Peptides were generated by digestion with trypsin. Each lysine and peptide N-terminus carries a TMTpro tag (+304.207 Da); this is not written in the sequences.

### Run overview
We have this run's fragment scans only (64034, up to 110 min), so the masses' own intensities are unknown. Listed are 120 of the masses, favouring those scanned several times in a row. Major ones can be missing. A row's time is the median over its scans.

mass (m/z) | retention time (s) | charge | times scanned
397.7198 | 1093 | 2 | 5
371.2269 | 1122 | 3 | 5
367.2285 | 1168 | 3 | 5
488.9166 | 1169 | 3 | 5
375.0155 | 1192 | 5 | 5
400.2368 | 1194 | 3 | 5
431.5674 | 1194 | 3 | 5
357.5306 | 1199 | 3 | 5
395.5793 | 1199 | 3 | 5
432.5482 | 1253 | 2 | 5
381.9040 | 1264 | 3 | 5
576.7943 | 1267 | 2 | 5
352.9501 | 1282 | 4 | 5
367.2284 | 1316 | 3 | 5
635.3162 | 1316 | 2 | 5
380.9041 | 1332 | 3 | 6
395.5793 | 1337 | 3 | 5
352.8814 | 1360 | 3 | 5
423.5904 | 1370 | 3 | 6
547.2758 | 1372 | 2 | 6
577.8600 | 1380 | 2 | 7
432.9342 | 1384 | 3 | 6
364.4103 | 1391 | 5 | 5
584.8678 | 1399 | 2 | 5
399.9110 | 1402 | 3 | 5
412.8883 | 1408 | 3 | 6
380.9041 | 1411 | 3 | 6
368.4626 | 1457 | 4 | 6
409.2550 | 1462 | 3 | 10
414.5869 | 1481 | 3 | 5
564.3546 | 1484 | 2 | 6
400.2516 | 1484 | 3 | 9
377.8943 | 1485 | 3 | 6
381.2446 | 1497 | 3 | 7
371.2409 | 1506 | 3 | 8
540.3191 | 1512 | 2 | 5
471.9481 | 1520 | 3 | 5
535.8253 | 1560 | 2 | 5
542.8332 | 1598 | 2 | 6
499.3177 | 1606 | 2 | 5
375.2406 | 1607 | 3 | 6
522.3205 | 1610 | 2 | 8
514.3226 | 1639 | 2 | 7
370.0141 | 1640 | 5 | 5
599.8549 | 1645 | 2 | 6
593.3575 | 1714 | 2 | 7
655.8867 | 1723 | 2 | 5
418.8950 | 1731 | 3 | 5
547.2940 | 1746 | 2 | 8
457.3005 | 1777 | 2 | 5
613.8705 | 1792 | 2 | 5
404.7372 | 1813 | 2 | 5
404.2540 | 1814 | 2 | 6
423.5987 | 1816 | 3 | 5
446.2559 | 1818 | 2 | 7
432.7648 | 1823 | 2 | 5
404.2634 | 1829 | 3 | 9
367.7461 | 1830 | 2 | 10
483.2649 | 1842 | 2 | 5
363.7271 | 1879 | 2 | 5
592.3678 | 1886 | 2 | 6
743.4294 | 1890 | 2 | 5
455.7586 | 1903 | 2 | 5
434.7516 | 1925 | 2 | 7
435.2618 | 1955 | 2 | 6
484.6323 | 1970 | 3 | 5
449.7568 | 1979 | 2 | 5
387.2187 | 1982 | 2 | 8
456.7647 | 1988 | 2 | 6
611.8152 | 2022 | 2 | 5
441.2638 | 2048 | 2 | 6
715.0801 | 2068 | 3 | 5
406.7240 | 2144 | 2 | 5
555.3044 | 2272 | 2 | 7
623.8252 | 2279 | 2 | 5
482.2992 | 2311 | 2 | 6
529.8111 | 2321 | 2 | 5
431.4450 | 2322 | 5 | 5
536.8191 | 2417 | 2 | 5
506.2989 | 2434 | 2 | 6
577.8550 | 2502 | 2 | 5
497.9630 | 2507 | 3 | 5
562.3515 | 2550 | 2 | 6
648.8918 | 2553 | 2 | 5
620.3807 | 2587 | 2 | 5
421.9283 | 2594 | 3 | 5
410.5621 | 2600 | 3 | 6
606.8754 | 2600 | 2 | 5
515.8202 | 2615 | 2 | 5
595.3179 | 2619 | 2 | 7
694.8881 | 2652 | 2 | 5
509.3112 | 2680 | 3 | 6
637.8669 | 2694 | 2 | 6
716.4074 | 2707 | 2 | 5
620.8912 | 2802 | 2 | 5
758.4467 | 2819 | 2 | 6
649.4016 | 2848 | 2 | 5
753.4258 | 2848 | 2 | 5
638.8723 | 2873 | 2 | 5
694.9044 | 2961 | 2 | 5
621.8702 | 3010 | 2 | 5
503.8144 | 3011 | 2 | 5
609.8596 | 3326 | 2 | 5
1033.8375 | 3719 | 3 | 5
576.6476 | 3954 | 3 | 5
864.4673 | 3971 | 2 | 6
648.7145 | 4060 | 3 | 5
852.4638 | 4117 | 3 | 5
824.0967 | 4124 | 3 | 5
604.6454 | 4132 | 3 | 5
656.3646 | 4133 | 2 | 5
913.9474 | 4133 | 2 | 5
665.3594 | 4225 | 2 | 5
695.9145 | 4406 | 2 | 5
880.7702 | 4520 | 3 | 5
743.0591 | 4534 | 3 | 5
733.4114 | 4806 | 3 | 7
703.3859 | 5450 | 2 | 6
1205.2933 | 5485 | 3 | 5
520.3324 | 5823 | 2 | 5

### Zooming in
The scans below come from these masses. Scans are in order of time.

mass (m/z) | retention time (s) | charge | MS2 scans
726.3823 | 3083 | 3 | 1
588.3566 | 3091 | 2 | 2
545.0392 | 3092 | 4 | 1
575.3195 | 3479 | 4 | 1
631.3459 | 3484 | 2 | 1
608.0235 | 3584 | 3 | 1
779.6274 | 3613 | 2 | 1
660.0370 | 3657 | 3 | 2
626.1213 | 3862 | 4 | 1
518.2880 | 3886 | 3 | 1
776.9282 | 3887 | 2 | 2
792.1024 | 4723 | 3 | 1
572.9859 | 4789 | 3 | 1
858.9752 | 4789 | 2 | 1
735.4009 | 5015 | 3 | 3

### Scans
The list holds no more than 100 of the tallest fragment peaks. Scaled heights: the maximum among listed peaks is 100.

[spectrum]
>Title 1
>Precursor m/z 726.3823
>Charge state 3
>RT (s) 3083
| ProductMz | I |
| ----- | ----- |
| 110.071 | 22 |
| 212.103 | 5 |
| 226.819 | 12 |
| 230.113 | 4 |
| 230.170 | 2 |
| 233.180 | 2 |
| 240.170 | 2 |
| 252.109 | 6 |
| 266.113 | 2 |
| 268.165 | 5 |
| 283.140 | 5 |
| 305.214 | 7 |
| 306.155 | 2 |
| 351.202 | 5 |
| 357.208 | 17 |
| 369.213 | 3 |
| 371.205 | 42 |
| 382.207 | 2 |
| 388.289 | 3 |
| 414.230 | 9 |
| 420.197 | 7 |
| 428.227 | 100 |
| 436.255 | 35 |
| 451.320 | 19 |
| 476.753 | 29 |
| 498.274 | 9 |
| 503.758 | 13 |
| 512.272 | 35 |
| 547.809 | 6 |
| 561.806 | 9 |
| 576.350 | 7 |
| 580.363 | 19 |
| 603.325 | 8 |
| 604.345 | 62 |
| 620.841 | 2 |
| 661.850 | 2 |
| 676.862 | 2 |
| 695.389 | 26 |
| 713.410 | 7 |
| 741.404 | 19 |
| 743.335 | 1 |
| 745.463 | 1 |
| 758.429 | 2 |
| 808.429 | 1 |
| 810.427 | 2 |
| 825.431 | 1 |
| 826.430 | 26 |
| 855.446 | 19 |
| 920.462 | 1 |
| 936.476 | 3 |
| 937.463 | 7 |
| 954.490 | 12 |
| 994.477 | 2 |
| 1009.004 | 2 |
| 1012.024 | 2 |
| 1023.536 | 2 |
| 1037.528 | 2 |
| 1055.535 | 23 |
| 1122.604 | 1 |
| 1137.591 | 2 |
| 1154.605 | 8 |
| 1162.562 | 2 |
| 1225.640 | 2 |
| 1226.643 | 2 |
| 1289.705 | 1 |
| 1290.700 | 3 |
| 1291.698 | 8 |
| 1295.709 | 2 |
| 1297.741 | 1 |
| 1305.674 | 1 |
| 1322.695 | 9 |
Potential peptides:
- MPAHNPAVTQMDEK	0.99
Assignments: 110.071 imm(H), 212.103 internal NP, 230.113 internal TQ, 252.109 internal HN, 268.165 internal PAV, 283.140 internal NPA, 305.214 tag ion, 306.155 internal PAH, 369.213 internal PAVT, 371.205 b4++, 382.207 internal NPAV, 420.197 internal PAHN, 428.227 b5++, 436.255 b1, 451.320 y1, 476.753 b6++, 503.758 b7-NH3++, 512.272 b7++, 561.806 b8++, 576.350 a3, 580.363 y2, 603.325 b9-H2O++, 604.345 b3, 661.850 y9++, 695.389 y3, 713.410 a4, 741.404 b4, 826.430 y4, 855.446 b5, 936.476 y5-H2O, 937.463 y5-NH3, 954.490 y5, 1023.536 b7, 1037.528 y6-H2O, 1055.535 y6, 1122.604 b8, 1154.605 y7, 1225.640 y8, 1226.643 y8 isotope, 1305.674 y9-NH3, 1322.695 y9

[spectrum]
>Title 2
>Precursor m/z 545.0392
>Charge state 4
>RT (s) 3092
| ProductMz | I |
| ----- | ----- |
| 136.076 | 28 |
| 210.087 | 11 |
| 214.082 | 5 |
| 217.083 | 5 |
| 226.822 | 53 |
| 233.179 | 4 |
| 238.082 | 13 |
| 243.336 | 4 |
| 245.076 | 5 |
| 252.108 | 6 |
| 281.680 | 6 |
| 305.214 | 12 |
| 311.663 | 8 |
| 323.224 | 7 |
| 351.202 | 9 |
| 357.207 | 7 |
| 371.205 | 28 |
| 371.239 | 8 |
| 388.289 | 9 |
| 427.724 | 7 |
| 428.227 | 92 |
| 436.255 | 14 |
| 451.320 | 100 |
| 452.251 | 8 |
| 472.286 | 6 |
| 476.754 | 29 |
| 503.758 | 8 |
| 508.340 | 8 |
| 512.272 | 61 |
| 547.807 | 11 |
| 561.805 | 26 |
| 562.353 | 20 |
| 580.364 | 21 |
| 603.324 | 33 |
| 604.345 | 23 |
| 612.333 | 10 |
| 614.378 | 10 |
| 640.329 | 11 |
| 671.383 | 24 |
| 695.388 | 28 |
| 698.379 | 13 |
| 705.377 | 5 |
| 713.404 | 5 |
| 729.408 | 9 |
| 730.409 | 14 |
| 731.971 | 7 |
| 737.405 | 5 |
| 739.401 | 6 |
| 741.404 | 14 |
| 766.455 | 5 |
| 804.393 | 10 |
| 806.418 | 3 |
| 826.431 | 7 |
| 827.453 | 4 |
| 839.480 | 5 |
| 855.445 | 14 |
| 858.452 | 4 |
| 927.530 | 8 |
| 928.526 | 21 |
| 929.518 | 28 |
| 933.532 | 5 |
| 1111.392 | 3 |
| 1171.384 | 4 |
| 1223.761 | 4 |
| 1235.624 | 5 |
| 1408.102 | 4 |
Same neutral mass as scan 1, in a different charge state and at about the same time. The peaks in common include that scan's b5++, b6++, b7++, b8++, y1, y2, y3 and y4.
Potential peptides:
- MPAHNPAVTQMDEK	0.99
Assignments: 217.083 internal DE-CO, 245.076 internal DE, 252.108 internal HN, 281.680 y2-H2O++, 305.214 tag ion, 371.205 b4++, 428.227 b5++, 436.255 b1, 451.320 y1, 476.754 b6++, 503.758 b7-NH3++, 512.272 b7++, 561.805 b8++, 562.353 y2-H2O, 580.364 y2, 603.324 b9-H2O++, 604.345 b3, 612.333 b9++, 695.388 y3, 713.404 a4, 741.404 b4, 826.431 y4, 827.453 a5, 855.445 b5

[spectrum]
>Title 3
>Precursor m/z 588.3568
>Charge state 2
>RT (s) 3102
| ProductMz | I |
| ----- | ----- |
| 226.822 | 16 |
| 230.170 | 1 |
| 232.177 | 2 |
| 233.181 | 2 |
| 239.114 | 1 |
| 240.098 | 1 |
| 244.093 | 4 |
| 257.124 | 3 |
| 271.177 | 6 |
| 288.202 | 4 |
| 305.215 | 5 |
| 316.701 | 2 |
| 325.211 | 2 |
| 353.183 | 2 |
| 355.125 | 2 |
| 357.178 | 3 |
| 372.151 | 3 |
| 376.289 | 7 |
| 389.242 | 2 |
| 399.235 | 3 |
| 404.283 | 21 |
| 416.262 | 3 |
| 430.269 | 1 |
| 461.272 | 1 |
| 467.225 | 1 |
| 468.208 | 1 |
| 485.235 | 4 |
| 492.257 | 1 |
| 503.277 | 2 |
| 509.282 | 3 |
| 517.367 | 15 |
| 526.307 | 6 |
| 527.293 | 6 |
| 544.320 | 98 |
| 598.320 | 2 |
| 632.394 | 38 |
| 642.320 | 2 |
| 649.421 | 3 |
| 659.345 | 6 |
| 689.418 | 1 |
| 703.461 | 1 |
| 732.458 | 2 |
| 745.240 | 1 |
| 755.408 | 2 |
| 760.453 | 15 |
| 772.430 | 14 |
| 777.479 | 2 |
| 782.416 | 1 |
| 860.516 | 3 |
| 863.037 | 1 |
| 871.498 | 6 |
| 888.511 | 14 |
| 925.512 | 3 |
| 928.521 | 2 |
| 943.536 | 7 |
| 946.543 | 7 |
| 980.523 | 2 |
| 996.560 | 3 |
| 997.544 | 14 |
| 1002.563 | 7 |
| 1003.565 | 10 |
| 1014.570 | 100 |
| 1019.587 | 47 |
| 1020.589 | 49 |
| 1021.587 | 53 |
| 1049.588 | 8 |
Potential peptides:
- VLDQQIR	0.98
Assignments: 271.177 y2-NH3, 288.202 y2, 305.215 tag ion, 357.178 internal LDQ, 372.151 internal DQQ, 376.289 a1, 399.235 y3-NH3, 404.283 b1, 416.262 y3, 485.235 internal LDQQ, 517.367 b2, 526.307 y4-H2O, 527.293 y4-NH3, 544.320 y4, 632.394 b3, 642.320 y5-NH3, 659.345 y5, 732.458 a4, 755.408 y6-NH3, 760.453 b4, 772.430 y6, 860.516 a5, 888.511 b5

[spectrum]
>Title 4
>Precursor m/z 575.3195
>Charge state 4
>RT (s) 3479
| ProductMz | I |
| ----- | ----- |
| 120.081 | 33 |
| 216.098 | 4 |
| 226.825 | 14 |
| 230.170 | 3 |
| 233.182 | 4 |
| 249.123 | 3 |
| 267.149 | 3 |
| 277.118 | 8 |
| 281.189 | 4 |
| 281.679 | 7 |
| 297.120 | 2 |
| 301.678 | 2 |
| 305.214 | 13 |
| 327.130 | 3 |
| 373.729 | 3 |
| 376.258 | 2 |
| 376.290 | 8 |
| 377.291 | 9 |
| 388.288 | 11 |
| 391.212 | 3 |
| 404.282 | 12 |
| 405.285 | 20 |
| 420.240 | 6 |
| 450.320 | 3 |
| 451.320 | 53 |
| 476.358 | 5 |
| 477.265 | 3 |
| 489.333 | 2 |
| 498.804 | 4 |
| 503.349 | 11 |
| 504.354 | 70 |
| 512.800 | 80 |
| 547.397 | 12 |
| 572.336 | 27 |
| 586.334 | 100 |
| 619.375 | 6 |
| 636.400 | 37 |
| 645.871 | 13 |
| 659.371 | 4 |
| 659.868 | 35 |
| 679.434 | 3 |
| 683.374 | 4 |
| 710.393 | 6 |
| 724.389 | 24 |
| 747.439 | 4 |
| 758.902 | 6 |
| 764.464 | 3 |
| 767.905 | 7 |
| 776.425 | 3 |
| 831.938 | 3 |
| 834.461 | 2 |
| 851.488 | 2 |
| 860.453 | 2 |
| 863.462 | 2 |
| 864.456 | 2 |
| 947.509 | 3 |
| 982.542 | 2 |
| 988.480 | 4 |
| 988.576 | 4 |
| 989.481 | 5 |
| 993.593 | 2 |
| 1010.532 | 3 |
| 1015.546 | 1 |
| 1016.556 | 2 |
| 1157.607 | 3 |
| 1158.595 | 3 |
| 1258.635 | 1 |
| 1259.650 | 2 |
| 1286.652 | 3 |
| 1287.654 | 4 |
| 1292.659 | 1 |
Potential peptides:
- DGDKFFESQGQK	0.99
Assignments: 120.081 imm(F), 216.098 internal SQ, 249.123 internal FE-CO, 277.118 internal FE, 281.679 y2-NH3++, 305.214 tag ion, 420.240 b1, 451.320 y1, 477.265 b2, 512.800 b4++, 586.334 b5++, 619.375 y3-NH3, 636.400 y3, 659.868 b6++, 724.389 b7++, 747.439 y4-NH3, 758.902 b8-H2O++, 764.464 y4, 767.905 b8++, 831.938 b9++, 834.461 y5-NH3, 851.488 y5, 860.453 b10++

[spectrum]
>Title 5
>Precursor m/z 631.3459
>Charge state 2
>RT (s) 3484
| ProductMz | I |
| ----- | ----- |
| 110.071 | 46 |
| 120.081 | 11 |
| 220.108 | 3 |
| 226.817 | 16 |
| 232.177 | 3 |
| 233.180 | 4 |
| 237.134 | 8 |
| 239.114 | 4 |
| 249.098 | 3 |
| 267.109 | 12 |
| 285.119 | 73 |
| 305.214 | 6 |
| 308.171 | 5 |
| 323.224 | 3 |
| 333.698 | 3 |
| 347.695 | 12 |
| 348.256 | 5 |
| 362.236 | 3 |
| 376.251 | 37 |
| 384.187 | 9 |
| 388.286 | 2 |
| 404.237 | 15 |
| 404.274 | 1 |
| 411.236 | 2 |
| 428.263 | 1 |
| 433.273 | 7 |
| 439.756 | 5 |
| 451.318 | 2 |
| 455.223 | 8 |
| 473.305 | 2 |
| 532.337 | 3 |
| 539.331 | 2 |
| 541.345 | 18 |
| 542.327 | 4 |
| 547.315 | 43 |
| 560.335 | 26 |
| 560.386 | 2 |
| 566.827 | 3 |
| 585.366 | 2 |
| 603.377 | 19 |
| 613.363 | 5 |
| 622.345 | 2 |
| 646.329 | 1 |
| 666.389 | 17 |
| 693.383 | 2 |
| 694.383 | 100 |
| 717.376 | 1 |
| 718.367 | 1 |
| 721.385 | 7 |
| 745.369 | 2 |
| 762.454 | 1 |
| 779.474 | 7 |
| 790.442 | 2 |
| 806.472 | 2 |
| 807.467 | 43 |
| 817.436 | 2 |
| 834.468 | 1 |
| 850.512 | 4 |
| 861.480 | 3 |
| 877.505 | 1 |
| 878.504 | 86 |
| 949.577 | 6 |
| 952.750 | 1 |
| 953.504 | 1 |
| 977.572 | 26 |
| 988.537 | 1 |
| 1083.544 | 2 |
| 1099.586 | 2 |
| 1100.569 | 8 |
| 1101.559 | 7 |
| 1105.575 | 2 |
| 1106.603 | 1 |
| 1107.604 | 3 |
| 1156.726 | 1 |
Potential peptides:
- GANFIAVHE	0.99
Assignments: 110.071 imm(H), 120.081 imm(F), 237.134 internal VH, 267.109 y2-H2O, 285.119 y2, 305.214 tag ion, 308.171 internal AVH, 362.236 b1, 384.187 y3, 433.273 b2, 455.223 y4, 547.315 b3, 622.345 precursor-H2O++, 666.389 a4, 694.383 b4, 779.474 a5, 790.442 b5-NH3, 807.467 b5, 850.512 a6, 861.480 b6-NH3, 878.504 b6, 949.577 a7, 977.572 b7

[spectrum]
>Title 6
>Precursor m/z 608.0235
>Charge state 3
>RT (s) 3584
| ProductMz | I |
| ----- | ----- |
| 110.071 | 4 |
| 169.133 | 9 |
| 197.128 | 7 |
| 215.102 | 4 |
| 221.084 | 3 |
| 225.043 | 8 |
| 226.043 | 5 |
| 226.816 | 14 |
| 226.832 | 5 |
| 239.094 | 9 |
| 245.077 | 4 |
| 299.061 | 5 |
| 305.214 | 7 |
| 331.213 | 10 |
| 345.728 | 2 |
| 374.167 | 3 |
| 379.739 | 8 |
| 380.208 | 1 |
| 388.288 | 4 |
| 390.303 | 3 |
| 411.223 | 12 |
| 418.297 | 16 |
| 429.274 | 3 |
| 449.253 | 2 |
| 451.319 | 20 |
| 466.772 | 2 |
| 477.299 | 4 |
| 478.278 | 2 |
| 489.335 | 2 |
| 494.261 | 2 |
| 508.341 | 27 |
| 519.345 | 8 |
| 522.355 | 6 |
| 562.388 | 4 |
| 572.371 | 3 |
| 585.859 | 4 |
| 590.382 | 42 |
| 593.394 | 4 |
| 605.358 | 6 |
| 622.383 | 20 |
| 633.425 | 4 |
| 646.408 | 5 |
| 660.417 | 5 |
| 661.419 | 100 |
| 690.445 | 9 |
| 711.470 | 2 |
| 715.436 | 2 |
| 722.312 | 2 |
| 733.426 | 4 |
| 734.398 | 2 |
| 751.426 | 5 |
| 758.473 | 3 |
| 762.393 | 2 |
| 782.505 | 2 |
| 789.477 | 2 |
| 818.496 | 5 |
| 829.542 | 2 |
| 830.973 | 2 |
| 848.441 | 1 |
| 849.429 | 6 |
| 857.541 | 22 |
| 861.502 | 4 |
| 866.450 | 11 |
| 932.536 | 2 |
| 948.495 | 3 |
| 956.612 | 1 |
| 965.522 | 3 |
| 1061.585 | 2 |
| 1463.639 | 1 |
Potential peptides:
- ITAAPVVDENGK	0.99
Assignments: 169.133 internal PV-CO, 197.128 internal PV, 215.102 internal VD, 245.077 internal DE, 305.214 tag ion, 390.303 a1, 411.223 internal PVVD, 418.297 b1, 451.319 y1, 508.341 y2, 519.345 b2, 562.388 a3, 572.371 b3-H2O, 590.382 b3, 605.358 y3-NH3, 622.383 y3, 633.425 a4, 661.419 b4, 734.398 y4-NH3, 751.426 y4, 758.473 b5, 829.542 a6, 848.441 y5-H2O, 849.429 y5-NH3, 857.541 b6, 866.450 y5, 948.495 y6-NH3, 956.612 b7, 965.522 y6

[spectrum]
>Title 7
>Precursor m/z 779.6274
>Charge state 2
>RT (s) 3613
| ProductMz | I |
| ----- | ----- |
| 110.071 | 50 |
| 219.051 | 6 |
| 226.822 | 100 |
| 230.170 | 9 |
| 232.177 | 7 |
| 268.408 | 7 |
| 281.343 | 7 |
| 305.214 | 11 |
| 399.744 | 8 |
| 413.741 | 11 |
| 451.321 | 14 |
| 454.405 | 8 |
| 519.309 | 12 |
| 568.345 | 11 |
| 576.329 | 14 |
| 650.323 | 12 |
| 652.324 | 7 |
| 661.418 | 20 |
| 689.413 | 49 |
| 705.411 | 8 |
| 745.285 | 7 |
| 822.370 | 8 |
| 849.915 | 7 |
Potential peptides: unassigned

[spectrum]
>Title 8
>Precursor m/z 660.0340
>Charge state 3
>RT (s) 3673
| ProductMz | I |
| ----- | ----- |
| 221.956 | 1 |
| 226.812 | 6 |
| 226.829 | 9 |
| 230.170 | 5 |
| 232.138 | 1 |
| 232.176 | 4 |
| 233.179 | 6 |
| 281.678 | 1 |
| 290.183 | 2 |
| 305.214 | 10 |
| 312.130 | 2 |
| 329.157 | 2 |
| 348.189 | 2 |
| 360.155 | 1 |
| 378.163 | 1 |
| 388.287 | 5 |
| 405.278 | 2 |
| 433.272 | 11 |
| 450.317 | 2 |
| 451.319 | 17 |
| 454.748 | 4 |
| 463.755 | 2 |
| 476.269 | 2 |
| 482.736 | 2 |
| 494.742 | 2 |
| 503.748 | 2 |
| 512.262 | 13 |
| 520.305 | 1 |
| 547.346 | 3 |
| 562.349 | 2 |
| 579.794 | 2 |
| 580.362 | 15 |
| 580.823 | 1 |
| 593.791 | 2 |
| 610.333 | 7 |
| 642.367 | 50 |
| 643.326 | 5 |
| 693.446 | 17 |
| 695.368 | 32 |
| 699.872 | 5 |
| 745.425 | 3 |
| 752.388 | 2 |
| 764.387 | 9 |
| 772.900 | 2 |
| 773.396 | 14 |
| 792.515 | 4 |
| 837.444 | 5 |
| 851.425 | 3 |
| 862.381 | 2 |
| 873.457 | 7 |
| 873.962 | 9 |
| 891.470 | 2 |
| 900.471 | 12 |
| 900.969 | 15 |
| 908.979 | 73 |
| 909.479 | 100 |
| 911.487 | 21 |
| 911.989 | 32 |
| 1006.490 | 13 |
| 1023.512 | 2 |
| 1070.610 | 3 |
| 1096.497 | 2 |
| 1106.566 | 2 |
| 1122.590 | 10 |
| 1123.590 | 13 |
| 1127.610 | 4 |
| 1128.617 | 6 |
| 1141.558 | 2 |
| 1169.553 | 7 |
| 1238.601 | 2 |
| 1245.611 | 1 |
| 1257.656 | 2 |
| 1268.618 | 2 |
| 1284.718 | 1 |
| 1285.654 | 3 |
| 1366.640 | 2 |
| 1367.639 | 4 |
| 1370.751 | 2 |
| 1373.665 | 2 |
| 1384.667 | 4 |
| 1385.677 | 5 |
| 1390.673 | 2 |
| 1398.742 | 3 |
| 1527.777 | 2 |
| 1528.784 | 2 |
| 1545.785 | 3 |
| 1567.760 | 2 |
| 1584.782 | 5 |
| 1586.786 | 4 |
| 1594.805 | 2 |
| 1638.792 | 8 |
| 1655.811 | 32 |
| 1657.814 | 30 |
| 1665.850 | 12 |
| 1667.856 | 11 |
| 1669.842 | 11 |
Potential peptides:
- QFDGRDYVLEK	0.99
Assignments: 281.678 y2-H2O++, 305.214 tag ion, 329.157 internal DGR, 378.163 internal DYV, 405.278 a1, 433.272 b1, 451.319 y1, 454.748 b5++, 503.748 b6-NH3++, 512.262 b6++, 562.349 y2-H2O, 580.362 y2, 593.791 b7++, 642.367 y8++, 643.326 b8++, 693.446 y3, 695.368 b3, 699.872 b9++, 752.388 b4, 764.387 b10++, 792.515 y4, 891.470 b5-NH3, 1006.490 b6-NH3, 1023.512 b6, 1070.610 y6, 1169.553 b7-NH3, 1257.656 a8, 1268.618 b8-NH3, 1285.654 b8, 1398.742 b9, 1527.777 b10, 1528.784 y10-NH3

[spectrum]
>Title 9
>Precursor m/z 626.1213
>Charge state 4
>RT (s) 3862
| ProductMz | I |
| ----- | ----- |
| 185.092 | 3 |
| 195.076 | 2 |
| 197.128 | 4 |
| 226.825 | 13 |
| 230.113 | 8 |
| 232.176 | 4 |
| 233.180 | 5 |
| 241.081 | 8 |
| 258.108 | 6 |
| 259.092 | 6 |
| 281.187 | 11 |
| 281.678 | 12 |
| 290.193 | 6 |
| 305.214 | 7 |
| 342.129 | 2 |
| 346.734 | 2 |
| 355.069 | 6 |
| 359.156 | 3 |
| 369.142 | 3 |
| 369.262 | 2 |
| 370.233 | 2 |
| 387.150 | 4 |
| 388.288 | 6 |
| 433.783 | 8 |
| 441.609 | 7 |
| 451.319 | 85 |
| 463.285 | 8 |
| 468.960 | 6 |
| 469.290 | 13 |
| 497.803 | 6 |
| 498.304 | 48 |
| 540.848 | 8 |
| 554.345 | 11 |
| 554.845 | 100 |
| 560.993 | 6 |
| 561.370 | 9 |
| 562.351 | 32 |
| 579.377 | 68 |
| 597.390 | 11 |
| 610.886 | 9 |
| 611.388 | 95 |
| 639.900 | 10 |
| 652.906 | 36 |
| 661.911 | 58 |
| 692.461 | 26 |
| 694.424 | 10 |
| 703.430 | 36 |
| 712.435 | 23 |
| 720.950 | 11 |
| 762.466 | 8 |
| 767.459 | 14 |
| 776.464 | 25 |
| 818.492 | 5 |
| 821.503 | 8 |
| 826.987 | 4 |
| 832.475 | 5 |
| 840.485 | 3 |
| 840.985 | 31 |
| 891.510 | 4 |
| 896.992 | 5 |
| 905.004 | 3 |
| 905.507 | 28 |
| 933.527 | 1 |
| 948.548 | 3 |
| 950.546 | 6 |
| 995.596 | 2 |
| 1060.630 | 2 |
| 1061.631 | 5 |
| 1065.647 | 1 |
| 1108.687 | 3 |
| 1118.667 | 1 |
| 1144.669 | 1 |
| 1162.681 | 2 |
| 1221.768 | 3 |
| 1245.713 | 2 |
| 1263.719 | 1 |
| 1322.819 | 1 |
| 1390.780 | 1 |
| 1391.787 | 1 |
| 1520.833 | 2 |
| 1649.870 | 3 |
Potential peptides:
- KEELLTTQEELQK	0.99
Assignments: 230.113 internal TQ, 241.081 internal EE-H2O, 258.108 internal QE, 259.092 internal EE, 281.678 y2-NH3++, 290.193 y2++, 305.214 tag ion, 346.734 y3++, 359.156 internal TQE, 369.142 internal QEE-H2O, 369.262 b1++, 387.150 internal QEE, 433.783 b2++, 451.319 y1, 498.304 b3++, 554.845 b4++, 561.370 y2-H2O, 562.351 y2-NH3, 579.377 y2, 611.388 b5++, 652.906 b6-H2O++, 661.911 b6++, 692.461 y3, 703.430 b7-H2O++, 712.435 b7++, 767.459 b8-H2O++, 776.464 b8++, 821.503 y4, 832.475 b9-NH3++, 840.985 b9++, 896.992 b10-NH3++, 905.507 b10++, 933.527 y5-NH3, 950.546 y5, 995.596 b3, 1108.687 b4, 1221.768 b5, 1322.819 b6

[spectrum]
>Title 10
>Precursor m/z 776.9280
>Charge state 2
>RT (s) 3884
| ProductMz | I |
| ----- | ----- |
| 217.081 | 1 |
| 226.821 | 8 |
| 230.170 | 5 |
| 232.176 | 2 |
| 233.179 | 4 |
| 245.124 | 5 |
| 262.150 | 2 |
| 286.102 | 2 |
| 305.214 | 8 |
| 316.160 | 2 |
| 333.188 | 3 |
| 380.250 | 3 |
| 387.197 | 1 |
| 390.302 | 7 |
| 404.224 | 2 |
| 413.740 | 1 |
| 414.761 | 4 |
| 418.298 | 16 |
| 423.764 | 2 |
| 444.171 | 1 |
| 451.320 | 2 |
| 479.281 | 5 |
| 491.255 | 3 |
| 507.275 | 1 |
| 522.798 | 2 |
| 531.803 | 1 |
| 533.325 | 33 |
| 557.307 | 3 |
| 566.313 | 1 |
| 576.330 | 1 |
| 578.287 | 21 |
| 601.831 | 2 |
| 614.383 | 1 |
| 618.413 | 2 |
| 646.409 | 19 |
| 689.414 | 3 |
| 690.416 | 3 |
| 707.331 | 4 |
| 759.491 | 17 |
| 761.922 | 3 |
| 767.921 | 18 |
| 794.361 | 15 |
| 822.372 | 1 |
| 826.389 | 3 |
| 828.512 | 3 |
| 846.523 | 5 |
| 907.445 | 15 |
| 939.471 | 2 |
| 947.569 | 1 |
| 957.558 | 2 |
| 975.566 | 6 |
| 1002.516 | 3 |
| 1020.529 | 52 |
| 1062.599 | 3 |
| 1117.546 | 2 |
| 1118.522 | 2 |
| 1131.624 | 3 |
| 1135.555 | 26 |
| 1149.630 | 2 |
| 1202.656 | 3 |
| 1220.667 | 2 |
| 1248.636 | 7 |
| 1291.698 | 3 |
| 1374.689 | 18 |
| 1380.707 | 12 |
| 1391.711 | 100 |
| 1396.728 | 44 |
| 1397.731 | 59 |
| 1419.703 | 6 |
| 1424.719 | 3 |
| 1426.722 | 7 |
Potential peptides:
- LDIISESSAASR	0.99
Assignments: 217.081 internal SE, 245.124 y2-NH3, 262.150 y2, 305.214 tag ion, 316.160 y3-NH3, 333.188 y3, 387.197 y4-NH3, 390.302 a1, 404.224 y4, 418.298 b1, 491.255 y5, 533.325 b2, 578.287 y6, 618.413 a3, 646.409 b3, 707.331 y7, 759.491 b4, 767.921 precursor-H2O++, 794.361 y8, 828.512 b5-H2O, 846.523 b5, 907.445 y9, 947.569 a6, 957.558 b6-H2O, 975.566 b6, 1002.516 y10-H2O, 1020.529 y10, 1062.599 b7, 1117.546 y11-H2O, 1118.522 y11-NH3, 1131.624 b8-H2O, 1135.555 y11, 1149.630 b8, 1202.656 b9-H2O, 1220.667 b9, 1291.698 b10

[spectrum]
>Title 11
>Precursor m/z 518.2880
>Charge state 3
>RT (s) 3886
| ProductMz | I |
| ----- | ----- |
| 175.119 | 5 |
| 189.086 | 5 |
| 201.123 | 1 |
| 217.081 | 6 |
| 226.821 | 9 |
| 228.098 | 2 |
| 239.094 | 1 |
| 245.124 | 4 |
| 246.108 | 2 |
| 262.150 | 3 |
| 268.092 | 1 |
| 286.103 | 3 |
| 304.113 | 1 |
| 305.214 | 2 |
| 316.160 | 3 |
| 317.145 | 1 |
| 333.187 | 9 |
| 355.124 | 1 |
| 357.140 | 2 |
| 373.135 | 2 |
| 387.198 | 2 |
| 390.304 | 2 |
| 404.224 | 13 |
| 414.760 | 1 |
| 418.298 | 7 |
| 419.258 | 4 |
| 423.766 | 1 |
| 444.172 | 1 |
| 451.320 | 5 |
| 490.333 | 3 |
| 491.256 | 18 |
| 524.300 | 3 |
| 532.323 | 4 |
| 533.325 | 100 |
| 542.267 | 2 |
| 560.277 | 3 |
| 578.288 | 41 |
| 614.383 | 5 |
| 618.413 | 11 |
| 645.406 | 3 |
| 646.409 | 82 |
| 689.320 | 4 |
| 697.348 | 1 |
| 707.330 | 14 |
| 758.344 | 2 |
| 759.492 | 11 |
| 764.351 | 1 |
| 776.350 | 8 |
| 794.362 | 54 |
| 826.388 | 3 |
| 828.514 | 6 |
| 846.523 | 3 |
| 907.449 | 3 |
Same neutral mass as scan 10, in a different charge state and at about the same time. The peaks in common include that scan's y2, y3, y4, y5, y6, y7, y8 and y9.
Potential peptides:
- LDIISESSAASR	0.99
Assignments: 175.119 y1, 189.086 internal SE-CO, 201.123 internal IS, 217.081 internal SE, 228.098 internal SSA-H2O, 245.124 y2-NH3, 246.108 internal SSA, 262.150 y2, 286.103 internal SES-H2O, 304.113 internal SES, 305.214 tag ion, 316.160 y3-NH3, 317.145 internal SSAA, 333.187 y3, 387.198 y4-NH3, 390.304 a1, 404.224 y4, 418.298 b1, 491.256 y5, 533.325 b2, 560.277 y6-H2O, 578.288 y6, 618.413 a3, 646.409 b3, 689.320 y7-H2O, 707.330 y7, 759.492 b4, 776.350 y8-H2O, 794.362 y8, 828.514 b5-H2O, 846.523 b5, 907.449 y9

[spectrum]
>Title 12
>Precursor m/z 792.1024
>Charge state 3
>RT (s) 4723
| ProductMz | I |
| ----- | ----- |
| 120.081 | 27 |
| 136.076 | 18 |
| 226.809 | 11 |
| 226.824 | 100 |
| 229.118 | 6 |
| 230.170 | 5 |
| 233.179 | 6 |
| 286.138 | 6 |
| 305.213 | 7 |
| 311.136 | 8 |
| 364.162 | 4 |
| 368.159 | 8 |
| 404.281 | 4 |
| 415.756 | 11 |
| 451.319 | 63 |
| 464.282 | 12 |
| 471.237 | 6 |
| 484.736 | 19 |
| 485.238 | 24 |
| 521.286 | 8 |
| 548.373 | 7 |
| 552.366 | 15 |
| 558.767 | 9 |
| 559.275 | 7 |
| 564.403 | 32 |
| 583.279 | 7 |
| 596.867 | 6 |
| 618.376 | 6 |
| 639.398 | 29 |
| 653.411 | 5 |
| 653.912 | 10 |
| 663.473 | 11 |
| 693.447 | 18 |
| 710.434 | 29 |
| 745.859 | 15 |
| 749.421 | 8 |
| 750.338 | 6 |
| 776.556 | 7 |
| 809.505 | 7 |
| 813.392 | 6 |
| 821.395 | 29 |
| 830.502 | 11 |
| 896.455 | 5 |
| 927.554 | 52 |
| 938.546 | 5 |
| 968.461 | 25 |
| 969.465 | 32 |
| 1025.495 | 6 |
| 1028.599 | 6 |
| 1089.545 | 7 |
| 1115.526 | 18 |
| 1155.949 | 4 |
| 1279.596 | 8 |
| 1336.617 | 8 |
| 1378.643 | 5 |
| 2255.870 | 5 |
Potential peptides:
- VVDMM[+15.9949]ETGSNDVLVIK	0.50
- VVDMM[+15.9949]ETGSNDVIVIK	0.50
Assignments, taking the likeliest candidate: 305.213 tag ion, 404.281 b1, 451.319 y1, 564.403 y2, 618.376 b3, 663.473 y3, 749.421 b4, 776.556 y4, 896.455 b5, 1025.495 b6

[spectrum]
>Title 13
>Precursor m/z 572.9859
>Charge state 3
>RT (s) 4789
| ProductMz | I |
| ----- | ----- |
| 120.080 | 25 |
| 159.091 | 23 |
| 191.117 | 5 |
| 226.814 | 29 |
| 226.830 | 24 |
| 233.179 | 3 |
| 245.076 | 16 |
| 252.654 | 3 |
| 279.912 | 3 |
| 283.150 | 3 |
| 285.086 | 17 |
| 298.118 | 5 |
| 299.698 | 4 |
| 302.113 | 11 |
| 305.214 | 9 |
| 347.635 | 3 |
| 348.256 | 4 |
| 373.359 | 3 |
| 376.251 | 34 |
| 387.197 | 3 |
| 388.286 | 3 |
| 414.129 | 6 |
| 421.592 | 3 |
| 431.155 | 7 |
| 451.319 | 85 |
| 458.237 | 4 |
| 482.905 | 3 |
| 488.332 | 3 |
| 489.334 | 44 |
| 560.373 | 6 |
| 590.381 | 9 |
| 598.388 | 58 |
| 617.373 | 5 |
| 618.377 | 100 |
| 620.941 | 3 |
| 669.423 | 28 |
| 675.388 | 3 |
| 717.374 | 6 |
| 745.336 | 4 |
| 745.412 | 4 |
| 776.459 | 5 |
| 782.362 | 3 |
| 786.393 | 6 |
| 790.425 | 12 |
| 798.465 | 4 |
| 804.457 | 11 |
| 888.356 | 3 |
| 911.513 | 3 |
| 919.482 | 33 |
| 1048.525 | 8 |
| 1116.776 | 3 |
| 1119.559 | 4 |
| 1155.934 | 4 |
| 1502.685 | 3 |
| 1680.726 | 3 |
Potential peptides:
- AIEWDEAFK	0.99
Assignments: 120.080 imm(F), 159.091 imm(W), 245.076 internal DE, 299.698 y2++, 302.113 internal WD, 305.214 tag ion, 348.256 a1, 376.251 b1, 431.155 internal EWD, 451.319 y1, 489.334 b2, 590.381 a3, 598.388 y2, 618.377 b3, 669.423 y3, 776.459 a4, 798.465 y4, 804.457 b4, 919.482 b5, 1048.525 b6, 1119.559 b7

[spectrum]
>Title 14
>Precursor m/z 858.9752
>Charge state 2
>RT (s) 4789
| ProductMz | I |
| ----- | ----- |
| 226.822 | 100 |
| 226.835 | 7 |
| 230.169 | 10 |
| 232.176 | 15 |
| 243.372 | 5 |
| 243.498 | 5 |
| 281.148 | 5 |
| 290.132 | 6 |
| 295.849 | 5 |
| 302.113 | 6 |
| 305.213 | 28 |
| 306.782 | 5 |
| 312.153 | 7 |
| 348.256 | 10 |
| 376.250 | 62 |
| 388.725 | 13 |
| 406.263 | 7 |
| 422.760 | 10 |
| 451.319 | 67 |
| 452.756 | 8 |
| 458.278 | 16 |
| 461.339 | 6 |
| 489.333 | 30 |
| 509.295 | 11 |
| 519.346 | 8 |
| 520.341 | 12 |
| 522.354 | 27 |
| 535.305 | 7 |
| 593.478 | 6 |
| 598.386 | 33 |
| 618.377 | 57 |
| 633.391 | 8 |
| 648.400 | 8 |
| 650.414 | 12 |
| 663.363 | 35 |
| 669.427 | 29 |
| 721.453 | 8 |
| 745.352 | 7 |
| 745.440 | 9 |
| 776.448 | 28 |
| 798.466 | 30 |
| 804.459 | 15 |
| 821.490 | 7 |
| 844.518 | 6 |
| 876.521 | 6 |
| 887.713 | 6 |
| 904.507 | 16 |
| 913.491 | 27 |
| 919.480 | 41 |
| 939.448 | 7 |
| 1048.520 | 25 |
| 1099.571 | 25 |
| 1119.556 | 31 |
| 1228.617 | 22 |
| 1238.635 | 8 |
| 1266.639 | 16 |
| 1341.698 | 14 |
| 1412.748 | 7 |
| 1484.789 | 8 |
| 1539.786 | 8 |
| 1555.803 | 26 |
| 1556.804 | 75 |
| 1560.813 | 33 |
Same neutral mass as scan 13, in a different charge state and at about the same time. The peaks in common include scan 13's b4, b5, b6, b7, y1, y2, y3 and y4.
Potential peptides:
- AIEWDEAFK	0.99
Assignments: 302.113 internal WD, 305.213 tag ion, 348.256 a1, 376.250 b1, 451.319 y1, 461.339 a2, 489.333 b2, 598.386 y2, 618.377 b3, 669.427 y3, 798.466 y4, 804.459 b4, 913.491 y5, 919.480 b5, 1048.520 b6, 1099.571 y6, 1119.556 b7, 1228.617 y7, 1238.635 a8, 1266.639 b8, 1341.698 y8
Probable second peptide in the scan: TEQLQLDTAM[+15.9949]WDTAQAK [z=3] - 522.354 y2, 535.305 b2, 650.414 y3, 663.363 b3, 721.453 y4, 776.448 b4, 904.507 b5

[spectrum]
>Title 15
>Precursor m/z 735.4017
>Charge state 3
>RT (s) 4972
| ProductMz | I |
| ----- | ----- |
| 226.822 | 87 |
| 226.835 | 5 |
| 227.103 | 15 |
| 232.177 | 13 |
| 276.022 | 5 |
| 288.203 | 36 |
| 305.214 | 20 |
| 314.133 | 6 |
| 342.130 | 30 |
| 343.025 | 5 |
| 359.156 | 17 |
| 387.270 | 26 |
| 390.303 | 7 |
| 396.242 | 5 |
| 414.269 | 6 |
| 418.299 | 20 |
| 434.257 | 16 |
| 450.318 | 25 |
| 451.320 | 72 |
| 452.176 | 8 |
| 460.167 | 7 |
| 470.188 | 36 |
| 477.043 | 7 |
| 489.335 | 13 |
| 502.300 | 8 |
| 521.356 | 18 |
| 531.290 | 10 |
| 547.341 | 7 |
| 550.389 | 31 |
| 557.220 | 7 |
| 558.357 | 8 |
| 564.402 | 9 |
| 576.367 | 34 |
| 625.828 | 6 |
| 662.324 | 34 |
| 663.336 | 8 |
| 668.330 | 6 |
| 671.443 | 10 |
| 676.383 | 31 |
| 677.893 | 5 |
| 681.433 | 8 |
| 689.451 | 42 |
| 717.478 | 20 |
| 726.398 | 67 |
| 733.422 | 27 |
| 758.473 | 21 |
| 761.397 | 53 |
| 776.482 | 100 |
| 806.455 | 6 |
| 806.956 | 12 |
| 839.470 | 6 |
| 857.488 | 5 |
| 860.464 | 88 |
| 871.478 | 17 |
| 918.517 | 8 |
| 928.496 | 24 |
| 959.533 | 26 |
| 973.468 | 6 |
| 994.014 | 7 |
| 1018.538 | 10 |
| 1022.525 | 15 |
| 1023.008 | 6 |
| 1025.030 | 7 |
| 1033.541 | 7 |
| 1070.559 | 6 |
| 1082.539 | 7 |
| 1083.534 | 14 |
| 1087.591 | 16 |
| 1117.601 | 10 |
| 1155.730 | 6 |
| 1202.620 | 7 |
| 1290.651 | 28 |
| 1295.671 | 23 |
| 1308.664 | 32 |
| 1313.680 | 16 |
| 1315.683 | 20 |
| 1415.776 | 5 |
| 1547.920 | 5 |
Potential peptides:
- IASLSPEDQVVVMQN[+0.9840]LR	0.95
Assignments: 288.203 y2, 305.214 tag ion, 314.133 internal SPE, 342.130 internal PED, 390.303 a1, 418.299 b1, 470.188 internal PEDQ, 489.335 b2, 531.290 y4, 558.357 b3-H2O, 576.367 b3, 662.324 y5, 671.443 b4-H2O, 689.451 b4, 758.473 b5-H2O, 761.397 y6, 776.482 b5, 860.464 y7, 959.533 y8, 1070.559 y9-NH3, 1087.591 y9, 1117.601 b8, 1202.620 y10

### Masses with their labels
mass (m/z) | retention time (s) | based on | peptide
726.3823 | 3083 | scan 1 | MPAHNPAVTQMDEK
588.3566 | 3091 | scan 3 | VLDQQIR
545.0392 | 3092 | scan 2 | MPAHNPAVTQMDEK
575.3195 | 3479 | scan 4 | DGDKFFESQGQK
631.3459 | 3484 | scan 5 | GANFIAVHE
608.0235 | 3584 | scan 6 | ITAAPVVDENGK
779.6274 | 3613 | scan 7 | unassigned
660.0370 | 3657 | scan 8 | QFDGRDYVLEK
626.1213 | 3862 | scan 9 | KEELLTTQEELQK
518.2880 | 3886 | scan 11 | LDIISESSAASR
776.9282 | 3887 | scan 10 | LDIISESSAASR
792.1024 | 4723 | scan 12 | VVDMM[+15.9949]ETGSNDVLVIK (I or L uncertain)
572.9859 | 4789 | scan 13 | AIEWDEAFK
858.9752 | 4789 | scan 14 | AIEWDEAFK
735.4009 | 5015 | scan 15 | IASLSPEDQVVVMQN[+0.9840]LR